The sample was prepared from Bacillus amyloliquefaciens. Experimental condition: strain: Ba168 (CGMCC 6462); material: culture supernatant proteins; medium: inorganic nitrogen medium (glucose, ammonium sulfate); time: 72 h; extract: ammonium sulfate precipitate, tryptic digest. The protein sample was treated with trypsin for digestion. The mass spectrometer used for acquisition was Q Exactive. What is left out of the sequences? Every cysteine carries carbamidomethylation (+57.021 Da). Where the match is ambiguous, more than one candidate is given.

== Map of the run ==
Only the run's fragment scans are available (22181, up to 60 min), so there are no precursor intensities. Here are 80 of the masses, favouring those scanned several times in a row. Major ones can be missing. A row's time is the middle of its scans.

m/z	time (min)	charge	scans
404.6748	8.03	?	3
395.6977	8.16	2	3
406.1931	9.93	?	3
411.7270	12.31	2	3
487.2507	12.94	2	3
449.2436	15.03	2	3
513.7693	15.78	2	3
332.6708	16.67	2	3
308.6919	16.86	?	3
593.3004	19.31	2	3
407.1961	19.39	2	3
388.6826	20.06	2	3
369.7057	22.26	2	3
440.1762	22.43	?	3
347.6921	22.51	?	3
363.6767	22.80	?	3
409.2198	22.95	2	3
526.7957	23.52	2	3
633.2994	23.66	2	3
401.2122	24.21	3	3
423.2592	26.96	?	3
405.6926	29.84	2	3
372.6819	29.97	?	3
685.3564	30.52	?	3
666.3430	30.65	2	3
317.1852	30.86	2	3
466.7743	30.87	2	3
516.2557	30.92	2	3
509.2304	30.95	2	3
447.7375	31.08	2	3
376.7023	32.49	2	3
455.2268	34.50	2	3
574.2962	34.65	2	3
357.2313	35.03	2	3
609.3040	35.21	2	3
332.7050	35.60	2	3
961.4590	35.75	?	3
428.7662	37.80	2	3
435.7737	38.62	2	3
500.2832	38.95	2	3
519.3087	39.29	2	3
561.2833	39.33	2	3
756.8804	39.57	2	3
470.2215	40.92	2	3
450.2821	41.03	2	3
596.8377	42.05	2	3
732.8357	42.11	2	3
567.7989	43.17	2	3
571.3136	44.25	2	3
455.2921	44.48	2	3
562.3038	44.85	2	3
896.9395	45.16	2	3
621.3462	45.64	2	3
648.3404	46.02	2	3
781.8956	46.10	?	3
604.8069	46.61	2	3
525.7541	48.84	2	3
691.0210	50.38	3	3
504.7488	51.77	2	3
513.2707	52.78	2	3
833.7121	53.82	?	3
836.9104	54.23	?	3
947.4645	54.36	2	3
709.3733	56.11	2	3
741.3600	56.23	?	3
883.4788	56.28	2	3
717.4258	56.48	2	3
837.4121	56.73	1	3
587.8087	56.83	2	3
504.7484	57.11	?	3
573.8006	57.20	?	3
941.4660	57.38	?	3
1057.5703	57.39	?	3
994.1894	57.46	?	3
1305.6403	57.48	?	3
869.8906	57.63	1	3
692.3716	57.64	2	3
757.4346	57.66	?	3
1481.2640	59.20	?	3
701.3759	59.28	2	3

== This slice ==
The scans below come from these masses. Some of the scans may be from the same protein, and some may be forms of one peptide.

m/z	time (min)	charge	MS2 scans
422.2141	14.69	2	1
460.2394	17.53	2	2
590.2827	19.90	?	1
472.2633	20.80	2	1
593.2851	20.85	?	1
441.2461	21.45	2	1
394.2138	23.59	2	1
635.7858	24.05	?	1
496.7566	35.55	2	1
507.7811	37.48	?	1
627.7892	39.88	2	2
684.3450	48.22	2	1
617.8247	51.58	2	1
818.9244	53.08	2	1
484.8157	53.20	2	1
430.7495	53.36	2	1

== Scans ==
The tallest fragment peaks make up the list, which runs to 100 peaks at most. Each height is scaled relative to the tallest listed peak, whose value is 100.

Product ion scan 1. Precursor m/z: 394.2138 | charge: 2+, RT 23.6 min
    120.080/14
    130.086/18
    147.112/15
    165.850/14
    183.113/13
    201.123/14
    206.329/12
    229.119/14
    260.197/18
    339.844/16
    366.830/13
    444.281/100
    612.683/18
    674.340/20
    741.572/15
Top candidate: LDDPSIK (confidence 99%)
Protein: Probable nicotinate-nucleotide pyrophosphorylase [carboxylating] (nadC, A0AAP3YCF8)
Marked peaks: 147.112 -> y1, 260.197 -> y2, 444.281 -> y4, 674.340 -> y6, 229.119 -> b2, 130.086 -> y1-NH3, 201.123 -> a2

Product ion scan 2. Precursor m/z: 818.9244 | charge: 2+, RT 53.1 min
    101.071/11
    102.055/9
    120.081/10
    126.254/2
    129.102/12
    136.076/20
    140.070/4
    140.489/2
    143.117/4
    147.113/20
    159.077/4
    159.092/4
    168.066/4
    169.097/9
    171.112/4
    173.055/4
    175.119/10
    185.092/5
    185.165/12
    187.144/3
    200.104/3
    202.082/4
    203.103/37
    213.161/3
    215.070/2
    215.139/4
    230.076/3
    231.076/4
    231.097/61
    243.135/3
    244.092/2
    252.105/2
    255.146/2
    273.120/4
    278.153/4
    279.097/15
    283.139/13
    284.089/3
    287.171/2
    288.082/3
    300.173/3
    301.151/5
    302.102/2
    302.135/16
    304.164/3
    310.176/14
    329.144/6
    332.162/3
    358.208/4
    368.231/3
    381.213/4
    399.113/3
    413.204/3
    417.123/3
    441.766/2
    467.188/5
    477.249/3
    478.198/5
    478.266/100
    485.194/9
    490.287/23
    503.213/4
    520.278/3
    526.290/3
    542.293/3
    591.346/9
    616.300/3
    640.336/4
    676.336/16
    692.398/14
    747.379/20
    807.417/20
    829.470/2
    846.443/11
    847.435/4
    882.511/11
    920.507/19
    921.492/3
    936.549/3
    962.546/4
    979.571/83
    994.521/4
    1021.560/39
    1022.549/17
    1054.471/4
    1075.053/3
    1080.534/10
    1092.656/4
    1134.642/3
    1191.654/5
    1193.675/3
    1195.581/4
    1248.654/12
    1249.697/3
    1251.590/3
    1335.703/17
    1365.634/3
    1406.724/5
Top candidate: TEASGGITLDTLPAYK (confidence 99%)
Protein: Probable nicotinate-nucleotide pyrophosphorylase [carboxylating] (nadC, A0AAP3YCF8)
Marked peaks: 147.113 -> y1, 310.176 -> y2, 381.213 -> y3, 478.266 -> y4, 591.346 -> y5, 692.398 -> y6, 807.417 -> y7, 920.507 -> y8, 1021.560 -> y9, 1134.642 -> y10, 1191.654 -> y11, 1335.703 -> y13, 231.097 -> b2, 302.135 -> b3, 503.213 -> b6, 616.300 -> b7, 129.102 -> y1-H2O, 485.194 -> b6-H2O, 203.103 -> a2, 143.117 -> GI-CO internal, 159.077 -> AS internal, 169.097 -> PA internal, 171.112 -> GI internal, 187.144 -> IT-CO internal, 202.082 -> SGG internal, 215.139 -> IT internal, 273.120 -> ASGG internal, 332.162 -> PAY internal, 102.055 -> Imm-E, 136.076 -> Imm-Y

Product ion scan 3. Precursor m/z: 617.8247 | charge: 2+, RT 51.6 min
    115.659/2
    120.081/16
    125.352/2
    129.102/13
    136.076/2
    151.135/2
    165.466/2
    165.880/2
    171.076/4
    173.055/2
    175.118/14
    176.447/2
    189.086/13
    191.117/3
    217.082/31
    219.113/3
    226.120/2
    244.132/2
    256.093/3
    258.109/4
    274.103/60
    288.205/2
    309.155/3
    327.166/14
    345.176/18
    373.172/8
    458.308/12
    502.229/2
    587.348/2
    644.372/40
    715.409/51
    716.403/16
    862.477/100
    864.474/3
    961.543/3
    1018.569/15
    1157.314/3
Top candidate: TDGVFAGEAVIR (confidence 99%)
Protein: Probable nicotinate-nucleotide pyrophosphorylase [carboxylating] (nadC, A0AAP3YCF8)
Marked peaks: 175.118 -> y1, 288.205 -> y2, 458.308 -> y4, 587.348 -> y5, 644.372 -> y6, 715.409 -> y7, 862.477 -> y8, 961.543 -> y9, 1018.569 -> y10, 217.082 -> b2, 274.103 -> b3, 373.172 -> b4, 256.093 -> b3-H2O, 502.229 -> b5-H2O, 189.086 -> a2, 345.176 -> a4, 173.055 -> DG internal, 191.117 -> FA-CO internal, 219.113 -> FA internal, 258.109 -> AGE internal, 120.081 -> Imm-F

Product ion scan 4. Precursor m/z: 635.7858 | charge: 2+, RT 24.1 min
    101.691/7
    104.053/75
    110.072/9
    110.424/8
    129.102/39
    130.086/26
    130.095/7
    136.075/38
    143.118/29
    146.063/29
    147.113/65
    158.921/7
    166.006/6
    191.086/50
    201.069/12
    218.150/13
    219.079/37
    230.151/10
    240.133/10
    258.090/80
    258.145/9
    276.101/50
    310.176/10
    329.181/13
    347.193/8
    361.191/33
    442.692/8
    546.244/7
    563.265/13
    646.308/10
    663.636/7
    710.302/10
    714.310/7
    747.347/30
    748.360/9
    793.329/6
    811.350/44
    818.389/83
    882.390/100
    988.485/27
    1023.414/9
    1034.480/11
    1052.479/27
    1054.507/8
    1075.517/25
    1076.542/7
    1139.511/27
Top candidate: MSGIATM(ox)TDEAK (confidence 99%)
Protein: a variant or close relative of Probable nicotinate-nucleotide pyrophosphorylase [carboxylating] (nadC, A0AAP3YCF8)
Marked peaks: 147.113 -> y1, 218.150 -> y2, 347.193 -> y3, 563.265 -> y5, 710.302 -> y6, 811.350 -> y7, 882.390 -> y8, 1139.511 -> y11, 219.079 -> b2, 276.101 -> b3, 129.102 -> y1-H2O, 130.086 -> y1-NH3, 329.181 -> y3-H2O, 546.244 -> y5-NH3, 646.308 -> y6-CH4SO, 747.347 -> y7-CH4SO, 818.389 -> y8-CH4SO, 1034.480 -> y10-H2O, 201.069 -> b2-H2O, 258.090 -> b3-H2O, 191.086 -> a2, 240.133 -> SGI-H2O internal, 258.145 -> SGI internal, 104.053 -> Imm-M

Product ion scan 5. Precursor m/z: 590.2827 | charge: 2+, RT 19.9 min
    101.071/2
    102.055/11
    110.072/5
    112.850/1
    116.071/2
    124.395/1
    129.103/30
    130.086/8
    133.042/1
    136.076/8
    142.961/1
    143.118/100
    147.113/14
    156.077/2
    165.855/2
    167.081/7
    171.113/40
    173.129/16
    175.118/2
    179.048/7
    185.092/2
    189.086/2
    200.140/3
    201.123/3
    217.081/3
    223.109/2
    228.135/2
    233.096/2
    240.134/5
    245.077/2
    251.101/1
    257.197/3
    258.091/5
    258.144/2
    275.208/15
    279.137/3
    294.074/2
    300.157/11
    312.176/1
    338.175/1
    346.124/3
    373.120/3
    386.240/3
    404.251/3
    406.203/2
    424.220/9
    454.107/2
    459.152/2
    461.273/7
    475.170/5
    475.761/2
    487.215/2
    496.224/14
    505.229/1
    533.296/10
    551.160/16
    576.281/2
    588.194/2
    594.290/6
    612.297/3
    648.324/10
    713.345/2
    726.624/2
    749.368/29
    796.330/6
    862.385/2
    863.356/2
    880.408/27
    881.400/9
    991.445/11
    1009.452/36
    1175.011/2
Top candidate: GIEMTDEEKK (confidence 99%)
Protein: FMN dependent NADH:quinone oxidoreductase (azoR, A0A2H6ME89)
Marked peaks: 147.113 -> y1, 275.208 -> y2, 404.251 -> y3, 533.296 -> y4, 648.324 -> y5, 749.368 -> y6, 880.408 -> y7, 1009.452 -> y8, 505.229 -> y8 2+, 171.113 -> b2, 300.157 -> b3, 129.103 -> y1-H2O, 130.086 -> y1-NH3, 257.197 -> y2-H2O, 386.240 -> y3-H2O, 991.445 -> y8-H2O, 496.224 -> y8-H2O 2+, 143.118 -> a2, 189.086 -> TD-CO internal, 217.081 -> TD internal, 233.096 -> MT internal, 240.134 -> EK-H2O internal, 245.077 -> DE internal, 258.144 -> EK internal, 346.124 -> TDE internal, 475.170 -> TDEE internal, 102.055 -> Imm-E

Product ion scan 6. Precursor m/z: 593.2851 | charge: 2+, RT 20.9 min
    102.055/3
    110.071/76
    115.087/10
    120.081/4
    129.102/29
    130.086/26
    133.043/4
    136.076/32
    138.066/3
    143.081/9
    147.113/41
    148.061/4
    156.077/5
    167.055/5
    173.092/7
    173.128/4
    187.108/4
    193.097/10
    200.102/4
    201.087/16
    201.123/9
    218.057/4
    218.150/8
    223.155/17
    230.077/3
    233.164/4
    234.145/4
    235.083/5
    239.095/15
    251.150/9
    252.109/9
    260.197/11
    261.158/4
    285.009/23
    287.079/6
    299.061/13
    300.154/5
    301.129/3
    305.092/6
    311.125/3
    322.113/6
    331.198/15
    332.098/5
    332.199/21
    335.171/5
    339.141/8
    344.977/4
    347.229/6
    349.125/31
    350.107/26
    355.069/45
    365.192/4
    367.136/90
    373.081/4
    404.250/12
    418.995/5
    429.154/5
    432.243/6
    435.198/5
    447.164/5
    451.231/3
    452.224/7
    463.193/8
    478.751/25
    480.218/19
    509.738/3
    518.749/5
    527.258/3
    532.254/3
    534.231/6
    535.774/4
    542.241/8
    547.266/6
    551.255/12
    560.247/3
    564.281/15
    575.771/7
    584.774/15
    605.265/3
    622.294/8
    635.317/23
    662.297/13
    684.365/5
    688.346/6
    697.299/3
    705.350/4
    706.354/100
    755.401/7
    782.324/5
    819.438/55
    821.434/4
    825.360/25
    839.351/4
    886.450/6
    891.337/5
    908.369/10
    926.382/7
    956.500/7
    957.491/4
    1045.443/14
Top candidate: DNHIAACGSIK (confidence 99%)
Protein: Probable nicotinate-nucleotide pyrophosphorylase [carboxylating] (nadC, A0AAP3YCF8)
Marked peaks: 147.113 -> y1, 260.197 -> y2, 347.229 -> y3, 404.250 -> y4, 564.281 -> y5, 635.317 -> y6, 706.354 -> y7, 819.438 -> y8, 956.500 -> y9, 478.751 -> y9 2+, 535.774 -> y10 2+, 230.077 -> b2, 367.136 -> b3, 480.218 -> b4, 551.255 -> b5, 622.294 -> b6, 782.324 -> b7, 839.351 -> b8, 926.382 -> b9, 129.102 -> y1-H2O, 130.086 -> y1-NH3, 688.346 -> y7-H2O, 527.258 -> y10-NH3 2+, 349.125 -> b3-H2O, 350.107 -> b3-NH3, 463.193 -> b4-NH3, 534.231 -> b5-NH3, 605.265 -> b6-NH3, 908.369 -> b9-H2O, 339.141 -> a3, 452.224 -> a4, 584.774 -> precursor-NH3 2+, 115.087 -> AA-CO internal, 143.081 -> AA internal, 173.128 -> SI-CO internal, 201.123 -> SI internal, 218.057 -> CG internal, 223.155 -> HI-CO internal, 251.150 -> HI internal, 252.109 -> NH internal, 287.079 -> CGS-H2O internal, 305.092 -> CGS internal, 365.192 -> NHI internal, 110.071 -> Imm-H, 133.043 -> Imm-C(cam)

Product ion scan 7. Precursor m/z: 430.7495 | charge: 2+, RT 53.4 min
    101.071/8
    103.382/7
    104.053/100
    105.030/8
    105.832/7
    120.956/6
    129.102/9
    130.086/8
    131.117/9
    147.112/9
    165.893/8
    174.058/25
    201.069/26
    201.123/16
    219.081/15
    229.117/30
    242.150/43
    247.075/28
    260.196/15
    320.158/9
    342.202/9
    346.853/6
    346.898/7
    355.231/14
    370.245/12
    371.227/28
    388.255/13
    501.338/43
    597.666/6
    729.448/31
Top candidate: MDILQLK (confidence 99%)
Protein: Probable nicotinate-nucleotide pyrophosphorylase [carboxylating] (nadC, A0AAP3YCF8)
Marked peaks: 147.112 -> y1, 260.196 -> y2, 388.255 -> y3, 501.338 -> y4, 729.448 -> y6, 247.075 -> b2, 129.102 -> y1-H2O, 130.086 -> y1-NH3, 370.245 -> y3-H2O, 371.227 -> y3-NH3, 219.081 -> a2, 201.123 -> DI-CO internal, 229.117 -> DI internal, 242.150 -> LQ internal, 342.202 -> DIL internal, 355.231 -> ILQ internal, 101.071 -> Imm-Q, 104.053 -> Imm-M

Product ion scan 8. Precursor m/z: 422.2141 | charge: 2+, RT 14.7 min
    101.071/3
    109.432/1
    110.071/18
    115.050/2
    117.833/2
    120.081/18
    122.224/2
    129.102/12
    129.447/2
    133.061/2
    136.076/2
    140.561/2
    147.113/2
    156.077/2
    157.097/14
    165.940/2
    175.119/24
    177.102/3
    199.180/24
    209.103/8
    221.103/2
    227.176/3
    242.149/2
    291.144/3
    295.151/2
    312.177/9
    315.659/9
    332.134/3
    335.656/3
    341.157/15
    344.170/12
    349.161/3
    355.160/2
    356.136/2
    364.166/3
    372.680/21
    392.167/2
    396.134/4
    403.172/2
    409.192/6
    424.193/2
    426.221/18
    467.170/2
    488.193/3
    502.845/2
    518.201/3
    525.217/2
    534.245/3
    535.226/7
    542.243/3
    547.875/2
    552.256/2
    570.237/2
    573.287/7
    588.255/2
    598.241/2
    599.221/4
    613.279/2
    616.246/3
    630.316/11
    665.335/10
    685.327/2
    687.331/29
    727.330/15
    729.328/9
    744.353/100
Top candidate: VGGGFNHR (confidence 99%)
Protein: Probable nicotinate-nucleotide pyrophosphorylase [carboxylating] (nadC, A0AAP3YCF8)
Marked peaks: 175.119 -> y1, 312.177 -> y2, 426.221 -> y3, 573.287 -> y4, 630.316 -> y5, 315.659 -> y5 2+, 687.331 -> y6, 344.170 -> y6 2+, 744.353 -> y7, 372.680 -> y7 2+, 157.097 -> b2, 295.151 -> y2-NH3, 409.192 -> y3-NH3, 613.279 -> y5-NH3, 335.656 -> y6-NH3 2+, 727.330 -> y7-NH3, 364.166 -> y7-NH3 2+, 129.102 -> a2, 115.050 -> GG internal, 110.071 -> Imm-H, 120.081 -> Imm-F

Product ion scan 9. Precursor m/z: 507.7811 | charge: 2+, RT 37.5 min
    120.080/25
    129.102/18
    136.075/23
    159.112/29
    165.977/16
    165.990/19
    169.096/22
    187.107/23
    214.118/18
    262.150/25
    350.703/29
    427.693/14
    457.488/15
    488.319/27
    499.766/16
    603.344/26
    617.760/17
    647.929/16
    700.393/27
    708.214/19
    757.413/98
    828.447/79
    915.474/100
Top candidate: VSAGPDLISR (confidence 99%)
Protein: Ribonuclease J (rnjA, A0A9Q3LIA7)
Marked peaks: 262.150 -> y2, 488.319 -> y4, 603.344 -> y5, 700.393 -> y6, 350.703 -> y6 2+, 757.413 -> y7, 828.447 -> y8, 915.474 -> y9, 187.107 -> b2, 169.096 -> b2-H2O, 159.112 -> a2

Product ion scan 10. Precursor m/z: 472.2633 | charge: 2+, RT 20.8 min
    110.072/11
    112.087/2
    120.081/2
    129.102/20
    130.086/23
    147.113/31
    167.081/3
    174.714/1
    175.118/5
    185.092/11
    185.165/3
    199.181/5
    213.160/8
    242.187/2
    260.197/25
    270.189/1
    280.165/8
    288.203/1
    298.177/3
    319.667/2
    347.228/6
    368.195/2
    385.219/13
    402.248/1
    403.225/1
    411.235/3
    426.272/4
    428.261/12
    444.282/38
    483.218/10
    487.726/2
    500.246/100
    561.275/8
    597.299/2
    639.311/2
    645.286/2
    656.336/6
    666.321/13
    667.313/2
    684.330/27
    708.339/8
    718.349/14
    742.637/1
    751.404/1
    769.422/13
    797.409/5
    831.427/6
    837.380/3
Compared with scan 1, the neutral mass is about 156.10 Da heavier. The peaks in common include scan 1's y1, y2 and y4. Shifted by that mass: that scan's b2 to 385.219 (b3 here).
Top candidate: RLDDPSIK (confidence 99%)
Protein: Probable nicotinate-nucleotide pyrophosphorylase [carboxylating] (nadC, A0AAP3YCF8)
Marked peaks: 147.113 -> y1, 260.197 -> y2, 347.228 -> y3, 444.282 -> y4, 270.189 -> b2, 385.219 -> b3, 500.246 -> b4, 597.299 -> b5, 684.330 -> b6, 797.409 -> b7, 129.102 -> y1-H2O, 130.086 -> y1-NH3, 242.187 -> y2-H2O, 426.272 -> y4-H2O, 368.195 -> b3-NH3, 483.218 -> b4-NH3, 666.321 -> b6-H2O, 656.336 -> a6, 769.422 -> a7, 167.081 -> PS-H2O internal, 185.092 -> PS internal, 280.165 -> PSI-H2O internal, 298.177 -> PSI internal, 112.087 -> Imm-R-NH3

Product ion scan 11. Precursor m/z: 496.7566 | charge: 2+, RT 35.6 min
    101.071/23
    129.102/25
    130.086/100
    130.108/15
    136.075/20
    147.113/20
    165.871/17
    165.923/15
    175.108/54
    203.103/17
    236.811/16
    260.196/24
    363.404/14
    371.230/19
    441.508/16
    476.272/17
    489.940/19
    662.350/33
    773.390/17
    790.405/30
Top candidate: TTQWSEIK (confidence 99%)
Protein: Ribonuclease J (rnjA, A0A9Q3LIA7)
Marked peaks: 147.113 -> y1, 260.196 -> y2, 476.272 -> y4, 662.350 -> y5, 790.405 -> y6, 203.103 -> b2, 129.102 -> y1-H2O, 130.086 -> y1-NH3, 371.230 -> y3-H2O, 773.390 -> y6-NH3, 175.108 -> a2, 101.071 -> Imm-Q

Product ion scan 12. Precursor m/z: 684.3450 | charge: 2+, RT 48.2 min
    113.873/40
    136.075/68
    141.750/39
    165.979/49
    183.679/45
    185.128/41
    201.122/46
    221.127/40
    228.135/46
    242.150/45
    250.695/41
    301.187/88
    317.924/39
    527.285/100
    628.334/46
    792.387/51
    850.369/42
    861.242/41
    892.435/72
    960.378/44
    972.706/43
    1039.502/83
Top candidate: AGVTFTYTPEGPK (confidence 99%)
Protein: FMN dependent NADH:quinone oxidoreductase (azoR, A0A2H6ME89)
Marked peaks: 301.187 -> y3, 527.285 -> y5, 628.334 -> y6, 892.435 -> y8, 1039.502 -> y9, 228.135 -> b3, 201.122 -> VT internal, 136.075 -> Imm-Y

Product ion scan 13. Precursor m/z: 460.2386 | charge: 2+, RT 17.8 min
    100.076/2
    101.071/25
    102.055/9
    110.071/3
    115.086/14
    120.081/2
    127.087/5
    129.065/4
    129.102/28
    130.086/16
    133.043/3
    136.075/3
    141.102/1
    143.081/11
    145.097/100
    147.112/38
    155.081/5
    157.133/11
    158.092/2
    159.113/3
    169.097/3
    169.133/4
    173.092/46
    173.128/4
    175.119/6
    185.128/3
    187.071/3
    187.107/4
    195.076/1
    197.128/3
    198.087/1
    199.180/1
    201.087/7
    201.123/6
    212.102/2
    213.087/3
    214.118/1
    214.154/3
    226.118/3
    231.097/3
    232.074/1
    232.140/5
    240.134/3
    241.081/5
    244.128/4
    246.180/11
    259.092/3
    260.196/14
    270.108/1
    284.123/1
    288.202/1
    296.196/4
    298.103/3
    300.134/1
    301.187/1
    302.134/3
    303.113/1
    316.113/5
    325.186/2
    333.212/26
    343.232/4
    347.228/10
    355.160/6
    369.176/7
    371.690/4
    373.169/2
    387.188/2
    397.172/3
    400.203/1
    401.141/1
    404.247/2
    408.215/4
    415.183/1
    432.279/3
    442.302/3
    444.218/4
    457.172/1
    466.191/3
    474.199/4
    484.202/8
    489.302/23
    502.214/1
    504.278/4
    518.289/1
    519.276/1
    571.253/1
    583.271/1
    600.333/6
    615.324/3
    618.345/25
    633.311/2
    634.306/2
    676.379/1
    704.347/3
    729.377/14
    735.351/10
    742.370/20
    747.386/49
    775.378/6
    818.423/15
Top candidate: TAEEGVSVK (confidence 99%)
Protein: FMN dependent NADH:quinone oxidoreductase (azoR, A0A2H6ME89)
Marked peaks: 147.112 -> y1, 246.180 -> y2, 333.212 -> y3, 432.279 -> y4, 489.302 -> y5, 618.345 -> y6, 747.386 -> y7, 818.423 -> y8, 173.092 -> b2, 302.134 -> b3, 129.102 -> y1-H2O, 130.086 -> y1-NH3, 600.333 -> y6-H2O, 729.377 -> y7-H2O, 155.081 -> b2-H2O, 284.123 -> b3-H2O, 145.097 -> a2, 159.113 -> VS-CO internal, 169.097 -> VS-H2O internal, 187.071 -> EG internal, 187.107 -> VS internal, 201.087 -> AE internal, 226.118 -> GVS-H2O internal, 231.097 -> EE-CO internal, 241.081 -> EE-H2O internal, 244.128 -> GVS internal, 259.092 -> EE internal, 298.103 -> EEG-H2O internal, 316.113 -> EEG internal, 373.169 -> EGVS internal, 415.183 -> EEGV internal, 102.055 -> Imm-E
Probable second peptide in the scan: AISEDGTVK, 2+, precursor 460.24. Ions: 185.128 -> b2, 347.228 -> y3, 404.247 -> y4, 519.276 -> y5, 735.351 -> y7

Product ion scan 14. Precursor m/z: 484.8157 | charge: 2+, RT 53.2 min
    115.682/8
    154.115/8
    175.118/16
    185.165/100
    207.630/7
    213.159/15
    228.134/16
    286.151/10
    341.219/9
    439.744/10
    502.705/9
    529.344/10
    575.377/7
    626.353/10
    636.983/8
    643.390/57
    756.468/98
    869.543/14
Top candidate: VILNLLQR (confidence 55%) / VILNLIQR (confidence 45%)
I/L variants: identical fragment masses.
Protein: Probable nicotinate-nucleotide pyrophosphorylase [carboxylating] (nadC, A0AAP3YCF8)
Marked peaks (first sequence): 175.118 -> y1, 529.344 -> y4, 643.390 -> y5, 756.468 -> y6, 869.543 -> y7, 213.159 -> b2, 286.151 -> y2-NH3, 626.353 -> y5-NH3, 185.165 -> a2, 228.134 -> LN internal, 341.219 -> ILN internal

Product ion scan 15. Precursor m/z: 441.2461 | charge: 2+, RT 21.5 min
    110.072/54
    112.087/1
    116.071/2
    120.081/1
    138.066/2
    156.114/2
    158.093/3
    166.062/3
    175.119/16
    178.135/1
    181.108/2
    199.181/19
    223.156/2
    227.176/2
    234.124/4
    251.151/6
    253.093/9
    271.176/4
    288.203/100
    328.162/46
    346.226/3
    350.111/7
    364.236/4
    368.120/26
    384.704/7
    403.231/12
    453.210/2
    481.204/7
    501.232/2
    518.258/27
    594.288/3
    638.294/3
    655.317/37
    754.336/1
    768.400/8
Top candidate: LLHDDIR (confidence 99%)
Protein: Probable nicotinate-nucleotide pyrophosphorylase [carboxylating] (nadC, A0AAP3YCF8)
Marked peaks: 175.119 -> y1, 288.203 -> y2, 403.231 -> y3, 518.258 -> y4, 655.317 -> y5, 328.162 -> y5 2+, 768.400 -> y6, 384.704 -> y6 2+, 227.176 -> b2, 364.236 -> b3, 594.288 -> b5, 158.093 -> y1-NH3, 271.176 -> y2-NH3, 501.232 -> y4-NH3, 638.294 -> y5-NH3, 346.226 -> b3-H2O, 199.181 -> a2, 223.156 -> LH-CO internal, 251.151 -> LH internal, 253.093 -> HD internal, 368.120 -> HDD internal, 481.204 -> LHDD internal, 110.072 -> Imm-H, 112.087 -> Imm-R-NH3

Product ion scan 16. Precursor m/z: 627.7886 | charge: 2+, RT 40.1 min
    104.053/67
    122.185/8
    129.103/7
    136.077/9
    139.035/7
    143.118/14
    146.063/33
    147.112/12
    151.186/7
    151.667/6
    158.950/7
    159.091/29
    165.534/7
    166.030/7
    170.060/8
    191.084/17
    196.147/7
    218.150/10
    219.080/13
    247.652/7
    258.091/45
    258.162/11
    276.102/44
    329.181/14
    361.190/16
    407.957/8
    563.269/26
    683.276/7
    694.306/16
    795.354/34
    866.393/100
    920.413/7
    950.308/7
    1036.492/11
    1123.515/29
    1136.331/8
Against scan 4, the neutral mass is about 15.99 Da lighter. The peaks in common include that scan's b2, b3, y1, y2 and y5. Moved by the same mass: scan 4's y6 to 694.306, y7 to 795.354, y8 to 866.393, y11 to 1123.515.
Top candidate: MSGIATMTDEAK (confidence 99%)
Protein: a variant or close relative of Probable nicotinate-nucleotide pyrophosphorylase [carboxylating] (nadC, A0AAP3YCF8)
Marked peaks: 147.112 -> y1, 218.150 -> y2, 563.269 -> y5, 694.306 -> y6, 795.354 -> y7, 866.393 -> y8, 1036.492 -> y10, 1123.515 -> y11, 219.080 -> b2, 276.102 -> b3, 129.103 -> y1-H2O, 329.181 -> y3-H2O, 258.091 -> b3-H2O, 191.084 -> a2, 104.053 -> Imm-M

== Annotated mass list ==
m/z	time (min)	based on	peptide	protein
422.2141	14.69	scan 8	VGGGFNHR	nadC
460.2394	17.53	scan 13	TAEEGVSVK	azoR
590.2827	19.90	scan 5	GIEMTDEEKK	azoR
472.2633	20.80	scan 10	RLDDPSIK	nadC
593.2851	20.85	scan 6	DNHIAACGSIK	nadC
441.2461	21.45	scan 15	LLHDDIR	nadC
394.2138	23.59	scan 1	LDDPSIK	nadC
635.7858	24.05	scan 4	MSGIATM(ox)TDEAK	a variant or close relative of nadC
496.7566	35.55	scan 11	TTQWSEIK	rnjA
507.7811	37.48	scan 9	VSAGPDLISR	rnjA
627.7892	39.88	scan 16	MSGIATMTDEAK	a variant or close relative of nadC
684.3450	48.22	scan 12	AGVTFTYTPEGPK	azoR
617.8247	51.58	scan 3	TDGVFAGEAVIR	nadC
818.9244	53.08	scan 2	TEASGGITLDTLPAYK	nadC
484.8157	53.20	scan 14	VILNLLQR (I or L uncertain)	nadC
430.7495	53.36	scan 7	MDILQLK	nadC

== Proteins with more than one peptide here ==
- Scans 1, 2, 3, 4, 6, 7, 8, 10, 14, 15 and 16: 10 peptides of Probable nicotinate-nucleotide pyrophosphorylase [carboxylating] (nadC, A0AAP3YCF8) or of its close relatives.
- Scans 5, 12 and 13: 3 peptides of FMN dependent NADH:quinone oxidoreductase (azoR, A0A2H6ME89). These scans cover residues 13-21, 66-75 and 118-130 of its 208 residues.
- Scans 9 and 11: 2 peptides of Ribonuclease J (rnjA, A0A9Q3LIA7). These scans cover residues 480-489 and 520-527 of its 555 residues.